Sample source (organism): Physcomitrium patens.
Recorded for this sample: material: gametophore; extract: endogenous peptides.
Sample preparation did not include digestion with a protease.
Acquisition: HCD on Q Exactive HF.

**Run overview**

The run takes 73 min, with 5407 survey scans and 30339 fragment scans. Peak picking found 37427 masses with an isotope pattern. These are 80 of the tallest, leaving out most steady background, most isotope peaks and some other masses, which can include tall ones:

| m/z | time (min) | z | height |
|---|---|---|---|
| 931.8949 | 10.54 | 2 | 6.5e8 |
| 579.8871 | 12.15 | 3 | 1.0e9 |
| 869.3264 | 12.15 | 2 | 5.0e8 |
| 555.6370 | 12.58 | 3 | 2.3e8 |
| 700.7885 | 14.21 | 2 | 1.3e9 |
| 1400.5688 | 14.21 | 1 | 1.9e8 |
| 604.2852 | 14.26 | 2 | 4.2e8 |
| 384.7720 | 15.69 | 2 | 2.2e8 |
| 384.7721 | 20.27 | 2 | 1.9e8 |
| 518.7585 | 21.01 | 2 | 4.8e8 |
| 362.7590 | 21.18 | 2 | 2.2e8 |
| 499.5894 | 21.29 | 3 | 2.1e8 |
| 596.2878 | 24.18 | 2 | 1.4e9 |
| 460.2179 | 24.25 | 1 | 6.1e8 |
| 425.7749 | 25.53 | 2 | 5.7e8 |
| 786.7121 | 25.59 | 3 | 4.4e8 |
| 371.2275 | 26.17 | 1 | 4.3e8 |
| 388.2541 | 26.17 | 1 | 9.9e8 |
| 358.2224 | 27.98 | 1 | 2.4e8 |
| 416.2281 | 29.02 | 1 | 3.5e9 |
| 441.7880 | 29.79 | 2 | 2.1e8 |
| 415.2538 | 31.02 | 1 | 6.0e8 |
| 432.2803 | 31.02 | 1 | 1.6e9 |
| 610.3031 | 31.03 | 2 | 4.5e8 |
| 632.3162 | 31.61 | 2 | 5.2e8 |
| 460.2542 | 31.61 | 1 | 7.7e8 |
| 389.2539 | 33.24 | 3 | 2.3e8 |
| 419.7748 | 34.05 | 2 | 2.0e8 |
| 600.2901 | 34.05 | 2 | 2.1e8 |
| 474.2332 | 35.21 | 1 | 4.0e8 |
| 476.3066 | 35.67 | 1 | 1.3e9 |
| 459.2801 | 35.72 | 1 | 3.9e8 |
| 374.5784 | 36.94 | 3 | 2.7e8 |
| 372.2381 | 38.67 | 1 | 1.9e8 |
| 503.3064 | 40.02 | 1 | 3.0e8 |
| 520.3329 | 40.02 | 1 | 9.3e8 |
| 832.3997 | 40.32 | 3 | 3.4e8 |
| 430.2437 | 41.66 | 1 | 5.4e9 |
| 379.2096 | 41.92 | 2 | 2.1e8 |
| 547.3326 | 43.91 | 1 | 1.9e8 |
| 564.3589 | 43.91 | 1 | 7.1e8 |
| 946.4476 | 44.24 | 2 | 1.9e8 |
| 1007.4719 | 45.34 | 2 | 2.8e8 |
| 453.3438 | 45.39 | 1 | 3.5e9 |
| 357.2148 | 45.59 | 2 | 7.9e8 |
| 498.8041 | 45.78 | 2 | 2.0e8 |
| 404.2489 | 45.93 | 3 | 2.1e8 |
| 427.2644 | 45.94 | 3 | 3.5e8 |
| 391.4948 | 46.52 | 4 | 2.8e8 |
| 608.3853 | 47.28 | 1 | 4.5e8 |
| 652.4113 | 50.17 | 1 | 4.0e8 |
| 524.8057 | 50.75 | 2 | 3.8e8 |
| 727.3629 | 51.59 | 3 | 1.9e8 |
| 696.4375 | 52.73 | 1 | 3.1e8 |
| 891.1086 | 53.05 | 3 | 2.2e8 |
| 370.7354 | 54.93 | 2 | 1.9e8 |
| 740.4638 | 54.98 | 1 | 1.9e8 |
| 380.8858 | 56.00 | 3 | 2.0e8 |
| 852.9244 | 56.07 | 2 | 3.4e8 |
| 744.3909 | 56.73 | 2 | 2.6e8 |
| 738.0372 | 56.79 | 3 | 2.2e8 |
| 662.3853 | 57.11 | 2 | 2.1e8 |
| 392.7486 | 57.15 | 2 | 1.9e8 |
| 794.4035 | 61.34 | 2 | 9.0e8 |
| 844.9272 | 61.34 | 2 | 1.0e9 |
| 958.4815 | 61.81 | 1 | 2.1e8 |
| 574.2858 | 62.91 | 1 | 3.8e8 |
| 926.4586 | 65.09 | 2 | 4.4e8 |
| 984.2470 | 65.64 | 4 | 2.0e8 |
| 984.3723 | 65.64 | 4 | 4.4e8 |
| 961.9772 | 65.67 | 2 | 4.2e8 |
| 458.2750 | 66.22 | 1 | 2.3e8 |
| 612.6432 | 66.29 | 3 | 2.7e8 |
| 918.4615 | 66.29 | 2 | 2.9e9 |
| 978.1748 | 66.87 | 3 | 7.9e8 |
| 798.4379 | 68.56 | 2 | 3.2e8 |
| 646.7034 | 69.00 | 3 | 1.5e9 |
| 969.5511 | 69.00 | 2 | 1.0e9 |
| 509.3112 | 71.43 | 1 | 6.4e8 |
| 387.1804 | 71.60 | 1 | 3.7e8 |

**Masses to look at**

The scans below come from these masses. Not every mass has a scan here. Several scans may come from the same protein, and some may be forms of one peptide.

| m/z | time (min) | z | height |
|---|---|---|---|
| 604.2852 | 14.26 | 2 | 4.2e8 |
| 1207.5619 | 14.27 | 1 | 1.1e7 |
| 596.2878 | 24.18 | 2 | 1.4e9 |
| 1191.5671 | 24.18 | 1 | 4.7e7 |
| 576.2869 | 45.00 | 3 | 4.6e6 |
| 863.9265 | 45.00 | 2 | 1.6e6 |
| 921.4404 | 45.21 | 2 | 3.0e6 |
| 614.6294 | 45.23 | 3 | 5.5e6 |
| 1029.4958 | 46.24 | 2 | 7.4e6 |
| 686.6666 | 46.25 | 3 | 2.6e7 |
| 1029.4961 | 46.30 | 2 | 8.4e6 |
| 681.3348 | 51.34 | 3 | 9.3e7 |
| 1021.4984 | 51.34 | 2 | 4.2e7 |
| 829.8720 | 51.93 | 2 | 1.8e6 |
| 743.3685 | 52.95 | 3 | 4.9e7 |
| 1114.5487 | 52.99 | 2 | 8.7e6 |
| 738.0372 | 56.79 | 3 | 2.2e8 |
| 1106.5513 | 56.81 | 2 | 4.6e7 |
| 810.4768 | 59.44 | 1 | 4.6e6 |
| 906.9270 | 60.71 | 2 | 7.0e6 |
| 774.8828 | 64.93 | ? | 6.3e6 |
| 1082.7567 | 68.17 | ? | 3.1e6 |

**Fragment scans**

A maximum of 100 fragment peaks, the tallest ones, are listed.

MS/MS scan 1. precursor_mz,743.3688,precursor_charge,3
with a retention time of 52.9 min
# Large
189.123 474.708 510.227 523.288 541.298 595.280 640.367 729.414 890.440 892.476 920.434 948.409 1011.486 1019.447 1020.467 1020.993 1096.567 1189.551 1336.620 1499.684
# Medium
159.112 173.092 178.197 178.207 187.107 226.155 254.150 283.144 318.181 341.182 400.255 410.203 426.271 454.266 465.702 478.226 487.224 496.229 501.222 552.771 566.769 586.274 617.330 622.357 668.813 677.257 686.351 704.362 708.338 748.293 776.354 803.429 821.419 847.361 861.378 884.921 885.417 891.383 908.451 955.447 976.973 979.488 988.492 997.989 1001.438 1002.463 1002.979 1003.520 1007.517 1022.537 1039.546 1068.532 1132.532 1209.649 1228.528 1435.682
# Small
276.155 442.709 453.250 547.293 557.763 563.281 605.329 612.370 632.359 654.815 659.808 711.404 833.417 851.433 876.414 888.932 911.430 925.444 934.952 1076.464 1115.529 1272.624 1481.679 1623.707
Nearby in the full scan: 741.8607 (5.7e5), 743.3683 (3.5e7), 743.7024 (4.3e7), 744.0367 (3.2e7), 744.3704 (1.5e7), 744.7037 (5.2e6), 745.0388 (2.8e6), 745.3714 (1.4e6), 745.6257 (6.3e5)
Candidate: ATVKM[Oxidation]GGDDGALGFYPKDISVA 0.99
Protein: Plastocyanin, chloroplastic (PETE, Q9SXW9)
Explained peaks: 159.112 [int(SV-CO)]; 173.092 [b2]; 187.107 [int(SV)]; 189.123 [y2]; 226.155 [int(PK)]; 254.150 [b3-H2O]; 276.155 [y3]; 318.181 [int(LGF)]; 341.182 [int(PKD)]; 400.255 [b4]; 454.266 [int(PKDI)]; 465.702 [b10-H2O++]; 474.708 [b10++]; 501.222 [b11-H2O++]; 510.227 [b11++]; 541.298 [int(PKDIS)]; 547.293 [b5]; 557.763 [b12-H2O++]; 566.769 [b12++]; 586.274 [b13-H2O++]; 595.280 [b13++]; 605.329 [y11++]; 632.359 [y6]; 640.367 [int(PKDISV)]; 659.808 [b14-H2O++]; 668.813 [b14++]; 711.404 [y7-H2O]; 729.414 [y7]; 776.354 [b8]; 891.383 [b9]; 892.476 [y8]; 911.430 [b18-H2O++]; 920.434 [b18++]; 948.409 [b10]; 955.447 [b11-CH4SO]; 976.973 [b19++]; 1001.438 [b11-H2O]; 1011.486 [b20-H2O++]; 1019.447 [b11]; 1039.546 [y9]; 1068.532 [b12-CH4SO]; 1096.567 [y10]; 1132.532 [b12]; 1189.551 [b13]; 1209.649 [y11]; 1272.624 [b14-CH4SO]; 1336.620 [b14]; 1435.682 [b15-CH4SO]; 1481.679 [b15-H2O]; 1499.684 [b15]

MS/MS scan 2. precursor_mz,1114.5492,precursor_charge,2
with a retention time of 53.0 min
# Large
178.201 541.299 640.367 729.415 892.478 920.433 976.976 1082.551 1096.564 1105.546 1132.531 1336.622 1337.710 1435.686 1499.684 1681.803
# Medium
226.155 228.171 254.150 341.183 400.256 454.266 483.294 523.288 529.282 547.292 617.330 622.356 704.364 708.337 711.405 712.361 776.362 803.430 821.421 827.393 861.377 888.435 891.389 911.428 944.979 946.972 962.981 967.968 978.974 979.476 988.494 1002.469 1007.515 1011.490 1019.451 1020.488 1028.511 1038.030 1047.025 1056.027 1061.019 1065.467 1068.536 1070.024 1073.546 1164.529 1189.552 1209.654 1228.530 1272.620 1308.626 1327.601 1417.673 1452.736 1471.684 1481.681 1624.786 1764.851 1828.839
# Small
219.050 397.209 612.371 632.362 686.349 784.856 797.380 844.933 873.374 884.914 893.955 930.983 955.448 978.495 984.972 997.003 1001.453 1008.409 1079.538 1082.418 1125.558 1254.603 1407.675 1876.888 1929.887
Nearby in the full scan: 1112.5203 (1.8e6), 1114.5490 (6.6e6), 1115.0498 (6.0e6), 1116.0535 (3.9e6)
Same neutral mass as scan 1, at another charge and at about the same time. Recurring here: that scan's b15, b18++, b19++, y6, y7, y8, y10 and y11.
Candidate: ATVKM[Oxidation]GGDDGALGFYPKDISVA 0.99
Protein: Plastocyanin, chloroplastic (PETE, Q9SXW9)
Explained peaks: 226.155 [int(PK)]; 228.171 [int(VK)]; 254.150 [b3-H2O]; 341.183 [int(PKD)]; 400.256 [b4]; 454.266 [int(PKDI)]; 483.294 [b5-CH4SO]; 529.282 [b5-H2O]; 541.299 [int(PKDIS)]; 547.292 [b5]; 632.362 [y6]; 640.367 [int(PKDISV)]; 711.405 [y7-H2O]; 712.361 [b8-CH4SO]; 729.415 [y7]; 776.362 [b8]; 827.393 [b9-CH4SO]; 873.374 [b9-H2O]; 891.389 [b9]; 892.478 [y8]; 911.428 [b18-H2O++]; 920.433 [b18++]; 946.972 [y19-CH4SO++]; 955.448 [b11-CH4SO]; 967.968 [b19-H2O++]; 976.976 [b19++]; 978.974 [y19++]; 979.476 [y19++ iso1]; 1011.490 [b20-H2O++]; 1019.451 [b11]; 1020.488 [b20++]; 1028.511 [y20++]; 1061.019 [b21-H2O++]; 1068.536 [b12-CH4SO]; 1070.024 [b21++]; 1079.538 [y10-NH3]; 1082.551 [p-CH4SO++]; 1096.564 [y10]; 1105.546 [p-H2O++]; 1125.558 [b13-CH4SO]; 1132.531 [b12]; 1189.552 [b13]; 1209.654 [y11]; 1272.620 [b14-CH4SO]; 1308.626 [a14]; 1336.622 [b14]; 1337.710 [y13]; 1435.686 [b15-CH4SO]; 1452.736 [y14]; 1471.684 [a15]; 1481.681 [b15-H2O]; 1499.684 [b15]; 1624.786 [y16]; 1681.803 [y17]; 1764.851 [y18-CH4SO]; 1828.839 [y18]

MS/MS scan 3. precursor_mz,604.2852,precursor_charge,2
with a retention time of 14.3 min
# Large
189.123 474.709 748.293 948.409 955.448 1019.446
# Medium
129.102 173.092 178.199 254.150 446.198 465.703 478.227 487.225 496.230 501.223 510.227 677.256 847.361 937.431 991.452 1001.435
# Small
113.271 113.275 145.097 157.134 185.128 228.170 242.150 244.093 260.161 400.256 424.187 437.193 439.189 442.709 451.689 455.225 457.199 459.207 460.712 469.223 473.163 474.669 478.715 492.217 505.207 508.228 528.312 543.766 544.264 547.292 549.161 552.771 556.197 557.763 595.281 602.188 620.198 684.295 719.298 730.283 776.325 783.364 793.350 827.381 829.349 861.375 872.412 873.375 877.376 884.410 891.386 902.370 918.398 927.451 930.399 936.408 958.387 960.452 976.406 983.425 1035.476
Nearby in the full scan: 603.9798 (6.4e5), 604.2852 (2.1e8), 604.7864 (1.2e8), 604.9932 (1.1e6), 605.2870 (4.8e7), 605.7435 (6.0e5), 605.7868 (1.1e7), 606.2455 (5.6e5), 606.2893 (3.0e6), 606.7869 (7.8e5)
Relative to scan 2, this peptide measures about 1020.53 Da lighter. Shared peaks include that scan's b4, b5, b9 and b11. Shifted by that mass, divided by the ion's charge: scan 2's b20++ to 510.227 (b11++ here), y11 to 189.123 (y2 here).
Candidate: ATVKM[Oxidation]GGDDGALG 0.99
Protein: Plastocyanin, chloroplastic (PETE, Q9SXW9)
Explained peaks: 145.097 [a2]; 157.134 [int(AL-CO)]; 173.092 [b2]; 185.128 [int(AL)]; 189.123 [y2]; 228.170 [int(VK)]; 242.150 [y3-H2O]; 244.093 [int(DGA)]; 254.150 [b3-H2O]; 260.161 [y3]; 400.256 [b4]; 437.193 [b9-H2O++]; 446.198 [b9++]; 465.703 [b10-H2O++]; 474.709 [b10++]; 501.223 [b11-H2O++]; 510.227 [b11++]; 547.292 [b5]; 557.763 [b12-H2O++]; 595.281 [p-H2O++]; 872.412 [y10-CH4SO]; 873.375 [b9-H2O]; 884.410 [b10-CH4SO]; 891.386 [b9]; 918.398 [y10-H2O]; 930.399 [b10-H2O]; 936.408 [y10]; 948.409 [b10]; 955.448 [b11-CH4SO]; 991.452 [a11]; 1001.435 [b11-H2O]; 1019.446 [b11]; 1035.476 [y11]

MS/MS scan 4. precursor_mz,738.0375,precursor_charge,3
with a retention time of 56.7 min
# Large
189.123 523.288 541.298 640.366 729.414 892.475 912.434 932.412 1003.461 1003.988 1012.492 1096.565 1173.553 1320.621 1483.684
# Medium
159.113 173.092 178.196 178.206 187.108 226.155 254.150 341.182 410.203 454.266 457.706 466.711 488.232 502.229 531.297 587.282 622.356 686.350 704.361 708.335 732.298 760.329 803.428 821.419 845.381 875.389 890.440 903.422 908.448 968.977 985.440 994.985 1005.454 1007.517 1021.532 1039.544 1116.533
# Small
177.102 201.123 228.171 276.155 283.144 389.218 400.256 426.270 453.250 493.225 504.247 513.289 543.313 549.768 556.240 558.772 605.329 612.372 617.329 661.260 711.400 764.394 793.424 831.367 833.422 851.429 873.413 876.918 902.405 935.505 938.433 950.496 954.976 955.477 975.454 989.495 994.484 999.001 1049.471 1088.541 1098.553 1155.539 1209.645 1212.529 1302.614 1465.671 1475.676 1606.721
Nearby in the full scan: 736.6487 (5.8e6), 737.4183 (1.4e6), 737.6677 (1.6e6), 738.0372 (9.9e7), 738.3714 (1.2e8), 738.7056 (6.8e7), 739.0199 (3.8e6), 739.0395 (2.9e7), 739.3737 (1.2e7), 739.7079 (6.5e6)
Against scan 2, the neutral mass is about 15.99 Da lighter. The peaks in common include scan 2's b4, y7, y8, y10 and y11. Moved by the same mass: scan 2's b5 to 531.297, b9 to 875.389, b12 to 1116.533, b13 to 1173.553, b14 to 1320.621.
Candidate: ATVKMGGDDGALGFYPKDISVA 0.99
Protein: Plastocyanin, chloroplastic (PETE, Q9SXW9)
Explained peaks: 159.113 [int(SV-CO)]; 173.092 [b2]; 187.108 [int(SV)]; 189.123 [y2]; 201.123 [int(TV)]; 226.155 [int(PK)]; 228.171 [int(VK)]; 254.150 [b3-H2O]; 276.155 [y3]; 341.182 [int(PKD)]; 389.218 [int(YPK)]; 400.256 [b4]; 454.266 [int(PKDI)]; 457.706 [b10-H2O++]; 466.711 [b10++]; 493.225 [b11-H2O++]; 502.229 [b11++]; 504.247 [int(YPKD)]; 513.289 [b5-H2O]; 531.297 [b5]; 541.298 [int(PKDIS)]; 549.768 [b12-H2O++]; 558.772 [b12++]; 587.282 [b13++]; 605.329 [y11++]; 640.366 [int(PKDISV)]; 711.400 [y7-H2O]; 729.414 [y7]; 875.389 [b9]; 892.475 [y8]; 903.422 [b18-H2O++]; 912.434 [b18++]; 932.412 [b10]; 968.977 [b19++]; 985.440 [b11-H2O]; 1003.988 [b20-NH3++]; 1012.492 [b20++]; 1021.532 [y9-H2O]; 1039.544 [y9]; 1088.541 [a12]; 1096.565 [y10]; 1116.533 [b12]; 1155.539 [b13-H2O]; 1173.553 [b13]; 1209.645 [y11]; 1302.614 [b14-H2O]; 1320.621 [b14]; 1465.671 [b15-H2O]; 1483.684 [b15]

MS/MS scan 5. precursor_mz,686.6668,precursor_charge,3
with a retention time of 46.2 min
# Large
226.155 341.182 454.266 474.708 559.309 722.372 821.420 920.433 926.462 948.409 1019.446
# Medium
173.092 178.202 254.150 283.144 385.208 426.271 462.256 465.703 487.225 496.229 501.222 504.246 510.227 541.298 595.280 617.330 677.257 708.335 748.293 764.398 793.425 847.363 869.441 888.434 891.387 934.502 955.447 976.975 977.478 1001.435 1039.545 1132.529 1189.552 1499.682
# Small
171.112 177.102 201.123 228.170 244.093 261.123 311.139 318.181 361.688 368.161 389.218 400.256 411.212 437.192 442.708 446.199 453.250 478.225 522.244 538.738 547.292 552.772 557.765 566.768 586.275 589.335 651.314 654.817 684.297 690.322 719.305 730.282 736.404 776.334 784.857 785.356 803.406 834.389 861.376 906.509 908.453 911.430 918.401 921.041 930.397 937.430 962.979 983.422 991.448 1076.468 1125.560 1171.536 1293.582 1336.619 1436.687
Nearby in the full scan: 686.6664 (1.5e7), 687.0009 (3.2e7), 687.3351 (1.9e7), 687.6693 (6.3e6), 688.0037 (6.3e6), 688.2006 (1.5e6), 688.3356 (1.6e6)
Relative to scan 2, this peptide measures about 170.11 Da lighter. Recurring here: that scan's b9, b11, b12, b13, b14, b15, b18++ and b19++. Shifted by that mass: scan 2's y6 to 462.256 (y4 here), y7 to 559.309 (y5 here), y8 to 722.372 (y6 here), y10 to 926.462 (y8 here), y11 to 1039.545 (y9 here).
Candidate: ATVKM[Oxidation]GGDDGALGFYPKDIS 0.99
Protein: Plastocyanin, chloroplastic (PETE, Q9SXW9)
Explained peaks: 171.112 [int(LG)]; 173.092 [b2]; 201.123 [y2-H2O]; 226.155 [int(PK)]; 228.170 [int(VK)]; 244.093 [int(DGA)]; 254.150 [b3-H2O]; 261.123 [int(YP)]; 283.144 [int(FY-CO)]; 311.139 [int(FY)]; 318.181 [int(LGF)]; 341.182 [int(PKD)]; 361.688 [y6++]; 368.161 [int(GFY)]; 389.218 [int(YPK)]; 400.256 [b4]; 437.192 [b9-H2O++]; 446.199 [b9++]; 454.266 [int(PKDI)]; 462.256 [y4]; 465.703 [b10-H2O++]; 474.708 [b10++]; 501.222 [b11-H2O++]; 504.246 [int(YPKD)]; 510.227 [b11++]; 541.298 [y5-H2O]; 547.292 [b5]; 557.765 [b12-H2O++]; 559.309 [y5]; 566.768 [b12++]; 586.275 [b13-H2O++]; 595.280 [b13++]; 690.322 [y13-H2O++]; 722.372 [y6]; 869.441 [y7]; 891.387 [b9]; 908.453 [y8-H2O]; 911.430 [b18-H2O++]; 920.433 [b18++]; 926.462 [y8]; 930.397 [b10-H2O]; 948.409 [b10]; 955.447 [b11-CH4SO]; 976.975 [b19++]; 977.478 [b19++ iso1]; 991.448 [a11]; 1001.435 [b11-H2O]; 1019.446 [b11]; 1039.545 [y9]; 1125.560 [b13-CH4SO]; 1132.529 [b12]; 1171.536 [b13-H2O]; 1189.552 [b13]; 1336.619 [b14]; 1499.682 [b15]

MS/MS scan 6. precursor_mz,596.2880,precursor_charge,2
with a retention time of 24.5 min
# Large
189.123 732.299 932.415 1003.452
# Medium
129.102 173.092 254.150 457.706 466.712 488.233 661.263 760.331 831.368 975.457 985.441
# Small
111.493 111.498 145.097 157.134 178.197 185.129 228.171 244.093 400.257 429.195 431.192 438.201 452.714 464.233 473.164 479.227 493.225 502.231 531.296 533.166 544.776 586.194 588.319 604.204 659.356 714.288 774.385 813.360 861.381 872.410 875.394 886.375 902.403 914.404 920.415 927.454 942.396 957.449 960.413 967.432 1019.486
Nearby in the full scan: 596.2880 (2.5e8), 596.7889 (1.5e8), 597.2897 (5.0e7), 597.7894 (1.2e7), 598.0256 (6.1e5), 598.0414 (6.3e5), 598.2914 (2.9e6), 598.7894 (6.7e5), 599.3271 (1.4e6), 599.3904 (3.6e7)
Relative to scan 3, the neutral mass is about 15.99 Da lighter. Recurring here: scan 3's b2, b4 and y2. Moved by the same mass, divided by the ion's charge: that scan's b5 to 531.296, b9 to 875.394, b9++ to 438.201, b10 to 932.415, b10++ to 466.712.
Candidate: ATVKMGGDDGALG 0.99
Protein: Plastocyanin, chloroplastic (PETE, Q9SXW9)
Explained peaks: 145.097 [a2]; 157.134 [int(AL-CO)]; 173.092 [b2]; 185.129 [int(AL)]; 189.123 [y2]; 228.171 [int(VK)]; 244.093 [int(DGA)]; 254.150 [b3-H2O]; 400.257 [b4]; 429.195 [b9-H2O++]; 438.201 [b9++]; 457.706 [b10-H2O++]; 466.712 [b10++]; 493.225 [b11-H2O++]; 502.231 [b11++]; 531.296 [b5]; 588.319 [b6]; 875.394 [b9]; 902.403 [y10-H2O]; 914.404 [b10-H2O]; 920.415 [y10]; 932.415 [b10]; 975.457 [a11]; 985.441 [b11-H2O]; 1003.452 [b11]; 1019.486 [y11]

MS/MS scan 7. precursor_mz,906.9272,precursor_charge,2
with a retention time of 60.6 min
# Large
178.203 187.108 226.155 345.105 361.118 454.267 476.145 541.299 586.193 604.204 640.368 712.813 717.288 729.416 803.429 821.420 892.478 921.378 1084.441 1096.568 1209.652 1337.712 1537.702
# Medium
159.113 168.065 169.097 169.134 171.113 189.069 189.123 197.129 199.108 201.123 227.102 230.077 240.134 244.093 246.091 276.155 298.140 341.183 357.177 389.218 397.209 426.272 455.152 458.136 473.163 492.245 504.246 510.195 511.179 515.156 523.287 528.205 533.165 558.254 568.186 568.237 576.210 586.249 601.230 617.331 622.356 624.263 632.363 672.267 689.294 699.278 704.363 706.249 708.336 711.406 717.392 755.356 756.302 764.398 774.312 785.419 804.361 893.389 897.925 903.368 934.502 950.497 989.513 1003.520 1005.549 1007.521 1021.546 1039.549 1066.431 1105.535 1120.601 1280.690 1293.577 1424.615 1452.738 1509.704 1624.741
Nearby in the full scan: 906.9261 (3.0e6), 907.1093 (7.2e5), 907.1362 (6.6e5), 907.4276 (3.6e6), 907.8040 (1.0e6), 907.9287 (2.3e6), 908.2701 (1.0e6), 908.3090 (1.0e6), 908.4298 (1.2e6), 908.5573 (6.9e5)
Compared with scan 4, this peptide measures about 399.25 Da lighter. Shared peaks include that scan's y2, y3, y7, y8, y9, y10 and y11. Shifted by that mass: scan 4's b9 to 476.145 (b5 here), b10 to 533.165 (b6 here), b12 to 717.288 (b8 here), b13 to 774.312 (b9 here), b14 to 921.378 (b10 here).
Candidate: MGGDDGALGFYPKDISVA 0.99
Protein: Plastocyanin, chloroplastic (PETE, Q9SXW9)
Explained peaks: 159.113 [int(SV-CO)]; 169.097 [int(SV-H2O)]; 171.113 [y2-H2O]; 187.108 [int(SV)]; 189.069 [b2]; 189.123 [y2]; 201.123 [int(IS)]; 226.155 [int(PK)]; 230.077 [int(GGD)]; 244.093 [int(DGA)]; 246.091 [b3]; 276.155 [y3]; 341.183 [int(PKD)]; 345.105 [int(GGDD)]; 357.177 [int(DGAL)]; 361.118 [b4]; 389.218 [int(YPK)]; 454.267 [int(PKDI)]; 458.136 [b5-H2O]; 476.145 [b5]; 504.246 [int(YPKD)]; 515.156 [b6-H2O]; 533.165 [b6]; 541.299 [int(PKDIS)]; 576.210 [a7]; 586.193 [b7-H2O]; 604.204 [b7]; 632.363 [y6]; 640.368 [int(PKDISV)]; 689.294 [a8]; 699.278 [b8-H2O]; 711.406 [y7-H2O]; 712.813 [b14++]; 717.288 [b8]; 729.416 [y7]; 756.302 [b9-H2O]; 774.312 [b9]; 804.361 [b16-NH3++]; 892.478 [y8]; 893.389 [a10]; 897.925 [p-H2O++]; 903.368 [b10-H2O]; 921.378 [b10]; 1021.546 [y9-H2O]; 1039.549 [y9]; 1066.431 [b11-H2O]; 1084.441 [b11]; 1096.568 [y10]; 1209.652 [y11]; 1280.690 [y12]; 1337.712 [y13]; 1424.615 [b14]; 1452.738 [y14]; 1509.704 [a15]; 1537.702 [b15]; 1624.741 [b16]

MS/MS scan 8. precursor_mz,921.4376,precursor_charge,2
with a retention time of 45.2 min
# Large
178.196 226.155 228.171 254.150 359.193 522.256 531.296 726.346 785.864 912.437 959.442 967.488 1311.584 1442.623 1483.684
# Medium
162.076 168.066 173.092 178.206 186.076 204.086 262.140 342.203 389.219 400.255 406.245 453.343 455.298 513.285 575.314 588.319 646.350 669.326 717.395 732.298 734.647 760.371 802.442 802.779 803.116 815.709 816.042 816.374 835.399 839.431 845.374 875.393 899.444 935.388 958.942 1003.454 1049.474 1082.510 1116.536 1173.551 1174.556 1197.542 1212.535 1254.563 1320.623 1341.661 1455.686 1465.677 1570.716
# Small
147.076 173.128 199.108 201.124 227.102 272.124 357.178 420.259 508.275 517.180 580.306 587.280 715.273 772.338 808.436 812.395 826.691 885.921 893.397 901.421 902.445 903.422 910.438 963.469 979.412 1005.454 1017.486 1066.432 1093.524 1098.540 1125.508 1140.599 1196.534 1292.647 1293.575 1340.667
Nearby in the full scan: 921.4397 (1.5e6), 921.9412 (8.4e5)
Against scan 4, this peptide measures about 370.23 Da lighter. Shared peaks include scan 4's b4, b5, b9, b12, b13, b13++, b14 and b15. Shifted by that mass: that scan's y7 to 359.193 (y3 here), y8 to 522.256 (y4 here), y9 to 669.326 (y5 here), y10 to 726.346 (y6 here), y11 to 839.431 (y7 here).
Candidate: ATVKMGGDDGALGFYPKD 0.99
Protein: Plastocyanin, chloroplastic (PETE, Q9SXW9)
Explained peaks: 173.092 [b2]; 173.128 [int(TV-CO)]; 201.124 [int(TV)]; 226.155 [int(PK)]; 228.171 [int(VK)]; 254.150 [b3-H2O]; 262.140 [y2]; 357.178 [int(DGAL)]; 359.193 [y3]; 389.219 [int(YPK)]; 400.255 [b4]; 513.285 [b5-H2O]; 522.256 [y4]; 531.296 [b5]; 587.280 [b13++]; 588.319 [b6]; 669.326 [y5]; 726.346 [y6]; 760.371 [b8]; 785.864 [y15++]; 835.399 [y16++]; 839.431 [y7]; 875.393 [b9]; 885.921 [y17++]; 912.437 [p-H2O++]; 967.488 [y9]; 1003.454 [b11]; 1082.510 [y10]; 1116.536 [b12]; 1173.551 [b13]; 1174.556 [b13 iso1]; 1197.542 [y11]; 1254.563 [y12]; 1293.575 [y13-H2O]; 1311.584 [y13]; 1320.623 [b14]; 1442.623 [y14]; 1455.686 [a15]; 1465.677 [b15-H2O]; 1483.684 [b15]; 1570.716 [y15]

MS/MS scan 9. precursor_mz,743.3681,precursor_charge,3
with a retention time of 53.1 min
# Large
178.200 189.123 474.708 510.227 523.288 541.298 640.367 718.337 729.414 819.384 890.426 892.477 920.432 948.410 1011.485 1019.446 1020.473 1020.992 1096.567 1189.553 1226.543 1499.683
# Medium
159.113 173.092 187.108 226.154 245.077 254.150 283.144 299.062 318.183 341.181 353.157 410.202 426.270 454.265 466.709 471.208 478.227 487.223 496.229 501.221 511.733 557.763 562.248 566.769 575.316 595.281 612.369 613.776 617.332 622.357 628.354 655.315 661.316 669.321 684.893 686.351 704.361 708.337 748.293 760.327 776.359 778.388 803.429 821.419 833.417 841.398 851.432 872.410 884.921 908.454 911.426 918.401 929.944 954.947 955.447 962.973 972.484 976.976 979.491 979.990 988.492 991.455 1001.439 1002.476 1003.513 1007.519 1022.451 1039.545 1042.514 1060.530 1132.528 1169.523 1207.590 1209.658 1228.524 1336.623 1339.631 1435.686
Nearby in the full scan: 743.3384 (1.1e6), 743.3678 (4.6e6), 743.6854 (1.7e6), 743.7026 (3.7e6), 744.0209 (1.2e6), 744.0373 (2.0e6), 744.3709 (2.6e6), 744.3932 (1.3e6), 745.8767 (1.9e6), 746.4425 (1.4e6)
The same neutral mass as scan 2, in a different charge state and at about the same time. Shared peaks include that scan's b14, b15, b18++, b19++, y7, y8, y10 and y11.
Candidate: ATVKM[Oxidation]GGDDGALGFYPKDISVA 0.99
Protein: Plastocyanin, chloroplastic (PETE, Q9SXW9)
Explained peaks: 159.113 [int(SV-CO)]; 173.092 [b2]; 187.108 [int(SV)]; 189.123 [y2]; 226.154 [int(PK)]; 254.150 [b3-H2O]; 318.183 [int(LGF)]; 341.181 [int(PKD)]; 454.265 [int(PKDI)]; 474.708 [b10++]; 501.221 [b11-H2O++]; 510.227 [b11++]; 541.298 [int(PKDIS)]; 557.763 [b12-H2O++]; 566.769 [b12++]; 595.281 [b13++]; 640.367 [int(PKDISV)]; 729.414 [y7]; 776.359 [b8]; 892.477 [y8]; 911.426 [b18-H2O++]; 920.432 [b18++]; 948.410 [b10]; 955.447 [b11-CH4SO]; 976.976 [b19++]; 991.455 [a11]; 1001.439 [b11-H2O]; 1011.485 [b20-H2O++]; 1019.446 [b11]; 1039.545 [y9]; 1096.567 [y10]; 1132.528 [b12]; 1189.553 [b13]; 1209.658 [y11]; 1336.623 [b14]; 1435.686 [b15-CH4SO]; 1499.683 [b15]

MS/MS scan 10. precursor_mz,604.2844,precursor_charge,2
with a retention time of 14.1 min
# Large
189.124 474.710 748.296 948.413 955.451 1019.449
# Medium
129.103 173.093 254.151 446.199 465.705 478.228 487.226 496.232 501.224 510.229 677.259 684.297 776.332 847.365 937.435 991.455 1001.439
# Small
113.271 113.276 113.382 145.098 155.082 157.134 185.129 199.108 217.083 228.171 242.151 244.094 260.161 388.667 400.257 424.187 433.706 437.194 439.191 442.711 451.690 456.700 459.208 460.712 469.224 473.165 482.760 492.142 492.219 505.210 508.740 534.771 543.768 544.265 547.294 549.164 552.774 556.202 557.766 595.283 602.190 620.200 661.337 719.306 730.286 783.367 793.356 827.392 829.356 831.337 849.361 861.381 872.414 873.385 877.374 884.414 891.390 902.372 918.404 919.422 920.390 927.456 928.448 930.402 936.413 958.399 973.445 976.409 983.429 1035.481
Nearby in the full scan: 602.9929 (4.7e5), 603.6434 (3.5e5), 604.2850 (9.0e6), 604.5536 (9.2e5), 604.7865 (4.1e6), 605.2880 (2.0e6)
Same precursor as scan 3 and at about the same time. Recurring here: that scan's b10, b10++, b11, b11++, y2, y3, y10 and y11.
Candidate: ATVKM[Oxidation]GGDDGALG 0.99
Protein: Plastocyanin, chloroplastic (PETE, Q9SXW9)
Explained peaks: 145.098 [a2]; 155.082 [b2-H2O]; 157.134 [int(AL-CO)]; 173.093 [b2]; 185.129 [int(AL)]; 189.124 [y2]; 228.171 [int(VK)]; 242.151 [y3-H2O]; 244.094 [int(DGA)]; 254.151 [b3-H2O]; 260.161 [y3]; 400.257 [b4]; 437.194 [b9-H2O++]; 446.199 [b9++]; 465.705 [b10-H2O++]; 474.710 [b10++]; 501.224 [b11-H2O++]; 510.229 [b11++]; 547.294 [b5]; 557.766 [b12-H2O++]; 595.283 [p-H2O++]; 661.337 [b7]; 827.392 [b9-CH4SO]; 872.414 [y10-CH4SO]; 873.385 [b9-H2O]; 884.414 [b10-CH4SO]; 891.390 [b9]; 918.404 [y10-H2O]; 930.402 [b10-H2O]; 936.413 [y10]; 948.413 [b10]; 955.451 [b11-CH4SO]; 991.455 [a11]; 1001.439 [b11-H2O]; 1019.449 [b11]; 1035.481 [y11]

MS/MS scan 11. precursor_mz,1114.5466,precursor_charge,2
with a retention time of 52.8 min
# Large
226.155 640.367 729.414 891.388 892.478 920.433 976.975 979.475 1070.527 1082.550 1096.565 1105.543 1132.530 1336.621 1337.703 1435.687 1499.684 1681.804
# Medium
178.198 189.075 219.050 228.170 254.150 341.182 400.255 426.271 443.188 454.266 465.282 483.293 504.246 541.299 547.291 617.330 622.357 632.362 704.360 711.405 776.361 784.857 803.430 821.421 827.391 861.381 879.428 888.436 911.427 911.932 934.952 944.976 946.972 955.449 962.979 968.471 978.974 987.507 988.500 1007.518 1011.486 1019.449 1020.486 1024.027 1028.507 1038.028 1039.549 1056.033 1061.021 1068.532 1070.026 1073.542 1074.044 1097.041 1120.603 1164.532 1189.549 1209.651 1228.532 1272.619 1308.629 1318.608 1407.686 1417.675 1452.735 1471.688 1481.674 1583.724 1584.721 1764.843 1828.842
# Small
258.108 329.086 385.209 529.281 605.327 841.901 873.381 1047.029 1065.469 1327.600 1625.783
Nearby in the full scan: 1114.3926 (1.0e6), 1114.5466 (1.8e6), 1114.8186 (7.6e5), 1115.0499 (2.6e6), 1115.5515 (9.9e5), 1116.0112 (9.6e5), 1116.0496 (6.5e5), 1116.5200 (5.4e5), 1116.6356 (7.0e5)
Same neutral mass as scan 9, in a different charge state and at about the same time. Recurring here: that scan's b15, b18++, b19++, y7, y8, y9, y10 and y11.
Candidate: ATVKM[Oxidation]GGDDGALGFYPKDISVA 0.99
Protein: Plastocyanin, chloroplastic (PETE, Q9SXW9)
Explained peaks: 226.155 [int(PK)]; 228.170 [int(VK)]; 254.150 [b3-H2O]; 341.182 [int(PKD)]; 400.255 [b4]; 454.266 [int(PKDI)]; 483.293 [b5-CH4SO]; 504.246 [int(YPKD)]; 529.281 [b5-H2O]; 541.299 [int(PKDIS)]; 547.291 [b5]; 605.327 [y11++]; 632.362 [y6]; 640.367 [int(PKDISV)]; 711.405 [y7-H2O]; 729.414 [y7]; 776.361 [b8]; 827.391 [b9-CH4SO]; 873.381 [b9-H2O]; 891.388 [b9]; 892.478 [y8]; 911.427 [b18-H2O++]; 911.932 [b18-H2O++ iso1]; 920.433 [b18++]; 946.972 [y19-CH4SO++]; 955.449 [b11-CH4SO]; 976.975 [b19++]; 978.974 [y19++]; 979.475 [y19++ iso1]; 1011.486 [b20-H2O++]; 1019.449 [b11]; 1020.486 [b20++]; 1028.507 [y20++]; 1039.549 [y9]; 1061.021 [b21-H2O++]; 1068.532 [b12-CH4SO]; 1070.026 [b21++]; 1070.527 [y21-NH3++]; 1082.550 [p-CH4SO++]; 1096.565 [y10]; 1105.543 [p-H2O++]; 1132.530 [b12]; 1189.549 [b13]; 1209.651 [y11]; 1272.619 [b14-CH4SO]; 1308.629 [a14]; 1318.608 [b14-H2O]; 1336.621 [b14]; 1337.703 [y13]; 1435.687 [b15-CH4SO]; 1452.735 [y14]; 1471.688 [a15]; 1481.674 [b15-H2O]; 1499.684 [b15]; 1681.804 [y17]; 1764.843 [y18-CH4SO]; 1828.842 [y18]

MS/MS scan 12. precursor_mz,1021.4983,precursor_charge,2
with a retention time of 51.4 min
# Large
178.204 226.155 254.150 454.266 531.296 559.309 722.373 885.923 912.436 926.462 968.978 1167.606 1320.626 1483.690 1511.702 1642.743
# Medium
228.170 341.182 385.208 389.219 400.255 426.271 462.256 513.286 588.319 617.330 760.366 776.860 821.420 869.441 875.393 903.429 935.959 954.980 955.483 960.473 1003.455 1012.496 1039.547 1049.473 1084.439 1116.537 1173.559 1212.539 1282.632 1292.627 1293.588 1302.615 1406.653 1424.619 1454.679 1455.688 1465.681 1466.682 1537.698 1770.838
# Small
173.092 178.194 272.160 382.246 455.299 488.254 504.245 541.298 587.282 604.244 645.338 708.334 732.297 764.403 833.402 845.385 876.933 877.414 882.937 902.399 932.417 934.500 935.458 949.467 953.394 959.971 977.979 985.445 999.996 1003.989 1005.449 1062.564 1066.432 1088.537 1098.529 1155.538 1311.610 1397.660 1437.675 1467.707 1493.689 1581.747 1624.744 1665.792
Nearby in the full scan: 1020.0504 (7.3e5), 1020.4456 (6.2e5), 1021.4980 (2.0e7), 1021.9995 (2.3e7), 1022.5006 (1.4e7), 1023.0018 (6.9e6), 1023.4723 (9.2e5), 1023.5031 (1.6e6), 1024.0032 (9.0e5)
Against scan 5, the neutral mass is about 16.00 Da lighter. Recurring here: scan 5's b2, b4, y4, y5, y6, y7, y8 and y9. Moved by the same mass: scan 5's b5 to 531.296, b9 to 875.393, b10 to 932.417, b11 to 1003.455, b12 to 1116.537.
Candidate: ATVKMGGDDGALGFYPKDIS 0.99
Protein: Plastocyanin, chloroplastic (PETE, Q9SXW9)
Explained peaks: 173.092 [b2]; 226.155 [int(PK)]; 228.170 [int(VK)]; 254.150 [b3-H2O]; 272.160 [b3]; 341.182 [int(PKD)]; 382.246 [b4-H2O]; 389.219 [int(YPK)]; 400.255 [b4]; 454.266 [int(PKDI)]; 462.256 [y4]; 504.245 [int(YPKD)]; 513.286 [b5-H2O]; 531.296 [b5]; 541.298 [y5-H2O]; 559.309 [y5]; 587.282 [b13++]; 588.319 [b6]; 645.338 [b7]; 722.373 [y6]; 760.366 [b8]; 869.441 [y7]; 875.393 [b9]; 877.414 [y17-NH3++]; 885.923 [y17++]; 903.429 [b18-H2O++]; 912.436 [b18++]; 926.462 [y8]; 932.417 [b10]; 935.458 [y18++]; 935.959 [y18++ iso1]; 959.971 [b19-H2O++]; 960.473 [b19-NH3++]; 968.978 [b19++]; 985.445 [b11-H2O]; 1003.455 [b11]; 1012.496 [p-H2O++]; 1039.547 [y9]; 1088.537 [a12]; 1098.529 [b12-H2O]; 1116.537 [b12]; 1155.538 [b13-H2O]; 1167.606 [y11]; 1173.559 [b13]; 1282.632 [y12]; 1292.627 [a14]; 1302.615 [b14-H2O]; 1320.626 [b14]; 1397.660 [y13]; 1454.679 [y14]; 1455.688 [a15]; 1465.681 [b15-H2O]; 1466.682 [b15-H2O iso1]; 1483.690 [b15]; 1493.689 [y15-H2O]; 1511.702 [y15]; 1624.744 [y16-H2O]; 1642.743 [y16]; 1770.838 [y17]

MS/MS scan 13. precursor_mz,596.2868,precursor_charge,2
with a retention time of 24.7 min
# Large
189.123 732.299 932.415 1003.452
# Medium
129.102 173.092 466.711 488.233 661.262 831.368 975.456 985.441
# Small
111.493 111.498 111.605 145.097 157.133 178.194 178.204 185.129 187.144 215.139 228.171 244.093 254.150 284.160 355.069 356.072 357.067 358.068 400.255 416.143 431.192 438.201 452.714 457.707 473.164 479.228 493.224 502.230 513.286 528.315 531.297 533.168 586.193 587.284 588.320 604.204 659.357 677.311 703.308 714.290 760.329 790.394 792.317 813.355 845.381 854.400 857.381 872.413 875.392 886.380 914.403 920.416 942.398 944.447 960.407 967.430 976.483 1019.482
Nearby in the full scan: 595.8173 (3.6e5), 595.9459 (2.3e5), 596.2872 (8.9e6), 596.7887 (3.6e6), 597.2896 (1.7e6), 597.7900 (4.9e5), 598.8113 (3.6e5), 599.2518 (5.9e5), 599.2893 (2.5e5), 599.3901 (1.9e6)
The same precursor as scan 6 and at about the same time. The peaks in common include scan 6's b9++, b10, b10++, b11, b11++, y2, y10 and y11.
Candidate: ATVKMGGDDGALG 0.99
Protein: Plastocyanin, chloroplastic (PETE, Q9SXW9)
Explained peaks: 145.097 [a2]; 157.133 [int(AL-CO)]; 173.092 [b2]; 185.129 [int(AL)]; 189.123 [y2]; 228.171 [int(VK)]; 244.093 [int(DGA)]; 254.150 [b3-H2O]; 400.255 [b4]; 438.201 [b9++]; 457.707 [b10-H2O++]; 466.711 [b10++]; 493.224 [b11-H2O++]; 502.230 [b11++]; 513.286 [b5-H2O]; 531.297 [b5]; 587.284 [p-H2O++]; 588.320 [b6]; 792.317 [y9]; 857.381 [b9-H2O]; 875.392 [b9]; 914.403 [b10-H2O]; 920.416 [y10]; 932.415 [b10]; 975.456 [a11]; 985.441 [b11-H2O]; 1003.452 [b11]; 1019.482 [y11]

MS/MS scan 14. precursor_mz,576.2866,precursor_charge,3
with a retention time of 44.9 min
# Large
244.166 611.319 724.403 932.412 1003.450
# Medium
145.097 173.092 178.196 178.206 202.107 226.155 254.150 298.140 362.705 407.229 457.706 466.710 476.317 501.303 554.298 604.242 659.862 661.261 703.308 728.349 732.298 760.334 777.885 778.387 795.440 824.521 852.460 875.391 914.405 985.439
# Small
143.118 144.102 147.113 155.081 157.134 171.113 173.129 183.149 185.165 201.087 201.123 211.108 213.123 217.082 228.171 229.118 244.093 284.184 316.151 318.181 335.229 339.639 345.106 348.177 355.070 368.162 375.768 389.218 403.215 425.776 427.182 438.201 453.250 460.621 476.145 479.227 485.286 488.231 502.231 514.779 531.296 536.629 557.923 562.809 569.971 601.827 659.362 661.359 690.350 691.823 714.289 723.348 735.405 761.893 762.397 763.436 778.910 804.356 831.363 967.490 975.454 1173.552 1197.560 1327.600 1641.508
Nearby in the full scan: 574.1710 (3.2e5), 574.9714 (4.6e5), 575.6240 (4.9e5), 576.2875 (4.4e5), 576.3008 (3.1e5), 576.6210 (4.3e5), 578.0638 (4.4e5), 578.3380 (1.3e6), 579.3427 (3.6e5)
Relative to scan 8, the neutral mass is about 115.02 Da lighter. Recurring here: scan 8's b2, b5, b9, b11 and b13. Shifted by that mass: scan 8's y2 to 147.113 (y1 here), y3 to 244.166 (y2 here), y4 to 407.229 (y3 here), y5 to 554.298 (y4 here), y6 to 611.319 (y5 here).
Candidate: ATVKMGGDDGALGFYPK 0.99
Protein: Plastocyanin, chloroplastic (PETE, Q9SXW9)
Explained peaks: 143.118 [int(LG-CO)]; 145.097 [a2]; 147.113 [y1]; 155.081 [b2-H2O]; 171.113 [int(LG)]; 173.092 [b2]; 173.129 [int(TV-CO)]; 201.123 [int(TV)]; 226.155 [y2-H2O]; 228.171 [int(VK)]; 244.093 [int(DGA)]; 244.166 [y2]; 254.150 [b3-H2O]; 318.181 [int(LGF)]; 345.106 [int(GGDD)]; 362.705 [y6++]; 368.162 [int(GFY)]; 389.218 [y3-H2O]; 407.229 [y3]; 438.201 [b9++]; 457.706 [b10-H2O++]; 466.710 [b10++]; 502.231 [b11++]; 531.296 [b5]; 554.298 [y4]; 611.319 [y5]; 724.403 [y6]; 728.349 [y14++]; 777.885 [y15++]; 778.387 [y15++ iso1]; 795.440 [y7]; 852.460 [y8]; 875.391 [b9]; 914.405 [b10-H2O]; 932.412 [b10]; 967.490 [y9]; 975.454 [a11]; 985.439 [b11-H2O]; 1003.450 [b11]; 1173.552 [b13]; 1327.600 [y13]

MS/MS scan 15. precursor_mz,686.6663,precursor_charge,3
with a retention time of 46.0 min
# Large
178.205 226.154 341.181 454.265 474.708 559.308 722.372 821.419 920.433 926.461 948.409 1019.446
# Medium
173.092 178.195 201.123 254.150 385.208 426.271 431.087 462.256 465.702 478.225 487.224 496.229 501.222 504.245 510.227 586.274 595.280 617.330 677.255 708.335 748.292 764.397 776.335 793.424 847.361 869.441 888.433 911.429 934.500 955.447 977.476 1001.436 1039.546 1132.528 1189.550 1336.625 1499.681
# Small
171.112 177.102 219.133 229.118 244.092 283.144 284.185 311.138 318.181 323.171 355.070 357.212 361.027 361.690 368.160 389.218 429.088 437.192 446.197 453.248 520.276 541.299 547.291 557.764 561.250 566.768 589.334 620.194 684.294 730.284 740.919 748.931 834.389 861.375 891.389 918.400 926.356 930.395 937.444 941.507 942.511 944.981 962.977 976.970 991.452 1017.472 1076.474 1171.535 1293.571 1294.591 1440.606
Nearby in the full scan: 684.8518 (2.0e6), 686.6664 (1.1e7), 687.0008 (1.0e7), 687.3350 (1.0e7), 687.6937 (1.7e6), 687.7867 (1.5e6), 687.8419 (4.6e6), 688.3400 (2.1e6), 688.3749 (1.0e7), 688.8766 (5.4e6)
The same precursor as scan 5 and at about the same time. Shared peaks include scan 5's b19++, y4, y5, y6, y6++, y7, y8 and y9.
Candidate: ATVKM[Oxidation]GGDDGALGFYPKDIS 0.99
Protein: Plastocyanin, chloroplastic (PETE, Q9SXW9)
Explained peaks: 171.112 [int(LG)]; 173.092 [b2]; 201.123 [y2-H2O]; 219.133 [y2]; 226.154 [int(PK)]; 229.118 [int(DI)]; 244.092 [int(DGA)]; 254.150 [b3-H2O]; 283.144 [int(FY-CO)]; 311.138 [int(FY)]; 318.181 [int(LGF)]; 341.181 [int(PKD)]; 357.212 [int(KDI)]; 361.690 [y6++]; 368.160 [int(GFY)]; 389.218 [int(YPK)]; 437.192 [b9-H2O++]; 446.197 [b9++]; 454.265 [int(PKDI)]; 462.256 [y4]; 465.702 [b10-H2O++]; 474.708 [b10++]; 501.222 [b11-H2O++]; 504.245 [int(YPKD)]; 510.227 [b11++]; 520.276 [y9++]; 541.299 [y5-H2O]; 547.291 [b5]; 557.764 [b12-H2O++]; 559.308 [y5]; 566.768 [b12++]; 586.274 [b13-H2O++]; 595.280 [b13++]; 722.372 [y6]; 869.441 [y7]; 891.389 [b9]; 911.429 [b18-H2O++]; 920.433 [b18++]; 926.461 [y8]; 930.395 [b10-H2O]; 948.409 [b10]; 955.447 [b11-CH4SO]; 976.970 [b19++]; 991.452 [a11]; 1001.436 [b11-H2O]; 1019.446 [b11]; 1039.546 [y9]; 1132.528 [b12]; 1171.535 [b13-H2O]; 1189.550 [b13]; 1336.625 [b14]; 1499.681 [b15]

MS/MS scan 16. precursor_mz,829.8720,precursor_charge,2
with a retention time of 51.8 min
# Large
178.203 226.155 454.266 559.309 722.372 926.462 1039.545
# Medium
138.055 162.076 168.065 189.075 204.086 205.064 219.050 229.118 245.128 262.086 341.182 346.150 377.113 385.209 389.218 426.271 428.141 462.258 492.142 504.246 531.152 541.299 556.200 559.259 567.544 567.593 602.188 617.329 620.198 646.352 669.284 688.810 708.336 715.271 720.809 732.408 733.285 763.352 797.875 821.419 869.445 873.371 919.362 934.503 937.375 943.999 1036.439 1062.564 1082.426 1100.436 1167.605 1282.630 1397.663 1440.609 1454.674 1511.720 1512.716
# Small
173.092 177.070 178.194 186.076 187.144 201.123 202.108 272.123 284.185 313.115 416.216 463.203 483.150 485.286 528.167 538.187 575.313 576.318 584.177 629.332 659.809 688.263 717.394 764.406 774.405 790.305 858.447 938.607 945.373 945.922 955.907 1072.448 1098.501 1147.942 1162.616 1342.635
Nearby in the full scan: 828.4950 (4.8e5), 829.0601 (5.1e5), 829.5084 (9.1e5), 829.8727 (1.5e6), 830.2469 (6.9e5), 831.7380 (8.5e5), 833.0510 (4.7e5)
Compared with scan 15, the neutral mass is about 399.25 Da lighter. Shared peaks include that scan's y4, y5, y6, y7, y8 and y9. Shifted by that mass: that scan's b9 to 492.142 (b5 here), b11 to 620.198 (b7 here), b12 to 733.285 (b8 here), b13 to 790.305 (b9 here), b14 to 937.375 (b10 here).
Candidate: M[Oxidation]GGDDGALGFYPKDIS 0.99
Protein: Plastocyanin, chloroplastic (PETE, Q9SXW9)
Explained peaks: 177.070 [a2]; 201.123 [y2-H2O]; 205.064 [b2]; 226.155 [int(PK)]; 229.118 [int(DI)]; 262.086 [b3]; 313.115 [b4-CH4SO]; 341.182 [int(PKD)]; 377.113 [b4]; 389.218 [int(YPK)]; 428.141 [b5-CH4SO]; 454.266 [int(PKDI)]; 462.258 [y4]; 492.142 [b5]; 504.246 [int(YPKD)]; 531.152 [b6-H2O]; 541.299 [y5-H2O]; 556.200 [b7-CH4SO]; 559.309 [y5]; 602.188 [b7-H2O]; 620.198 [b7]; 669.284 [b8-CH4SO]; 715.271 [b8-H2O]; 720.809 [b14++]; 722.372 [y6]; 733.285 [b8]; 790.305 [b9]; 797.875 [p-CH4SO++]; 869.445 [y7]; 873.371 [b10-CH4SO]; 919.362 [b10-H2O]; 926.462 [y8]; 937.375 [b10]; 1036.439 [b11-CH4SO]; 1039.545 [y9]; 1072.448 [a11]; 1082.426 [b11-H2O]; 1100.436 [b11]; 1167.605 [y11]; 1282.630 [y12]; 1397.663 [y13]; 1440.609 [b14]; 1454.674 [y14]

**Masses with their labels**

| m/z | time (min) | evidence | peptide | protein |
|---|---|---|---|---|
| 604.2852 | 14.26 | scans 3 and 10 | ATVKM[Oxidation]GGDDGALG | PETE |
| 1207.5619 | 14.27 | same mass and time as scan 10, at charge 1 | ATVKM[Oxidation]GGDDGALG | PETE |
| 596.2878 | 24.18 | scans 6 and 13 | ATVKMGGDDGALG | PETE |
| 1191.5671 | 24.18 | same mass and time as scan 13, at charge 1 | ATVKMGGDDGALG | PETE |
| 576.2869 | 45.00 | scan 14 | ATVKMGGDDGALGFYPK | PETE |
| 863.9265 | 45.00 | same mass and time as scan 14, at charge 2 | ATVKMGGDDGALGFYPK | PETE |
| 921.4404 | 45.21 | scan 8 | ATVKMGGDDGALGFYPKD | PETE |
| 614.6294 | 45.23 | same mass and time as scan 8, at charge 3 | ATVKMGGDDGALGFYPKD | PETE |
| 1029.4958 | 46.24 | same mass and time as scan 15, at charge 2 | ATVKM[Oxidation]GGDDGALGFYPKDIS | PETE |
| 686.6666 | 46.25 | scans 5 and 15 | ATVKM[Oxidation]GGDDGALGFYPKDIS | PETE |
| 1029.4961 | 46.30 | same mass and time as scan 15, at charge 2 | ATVKM[Oxidation]GGDDGALGFYPKDIS | PETE |
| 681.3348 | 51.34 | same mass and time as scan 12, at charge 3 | ATVKMGGDDGALGFYPKDIS | PETE |
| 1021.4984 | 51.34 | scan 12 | ATVKMGGDDGALGFYPKDIS | PETE |
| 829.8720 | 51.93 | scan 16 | M[Oxidation]GGDDGALGFYPKDIS | PETE |
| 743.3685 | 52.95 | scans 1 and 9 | ATVKM[Oxidation]GGDDGALGFYPKDISVA | PETE |
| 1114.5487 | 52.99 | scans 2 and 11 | ATVKM[Oxidation]GGDDGALGFYPKDISVA | PETE |
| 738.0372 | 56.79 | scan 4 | ATVKMGGDDGALGFYPKDISVA | PETE |
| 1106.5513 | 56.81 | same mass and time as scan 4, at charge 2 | ATVKMGGDDGALGFYPKDISVA | PETE |
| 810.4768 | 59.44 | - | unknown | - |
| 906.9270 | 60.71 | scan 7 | MGGDDGALGFYPKDISVA | PETE |
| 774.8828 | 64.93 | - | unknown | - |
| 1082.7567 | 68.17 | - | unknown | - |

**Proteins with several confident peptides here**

- Scans 1, 2, 3, 4, 5, 6, 7, 8, 9, 10, 11, 12, 13, 14, 15 and 16: 7 peptides of Plastocyanin, chloroplastic (PETE, Q9SXW9). These scans cover residues 72-93 of its 168 residues.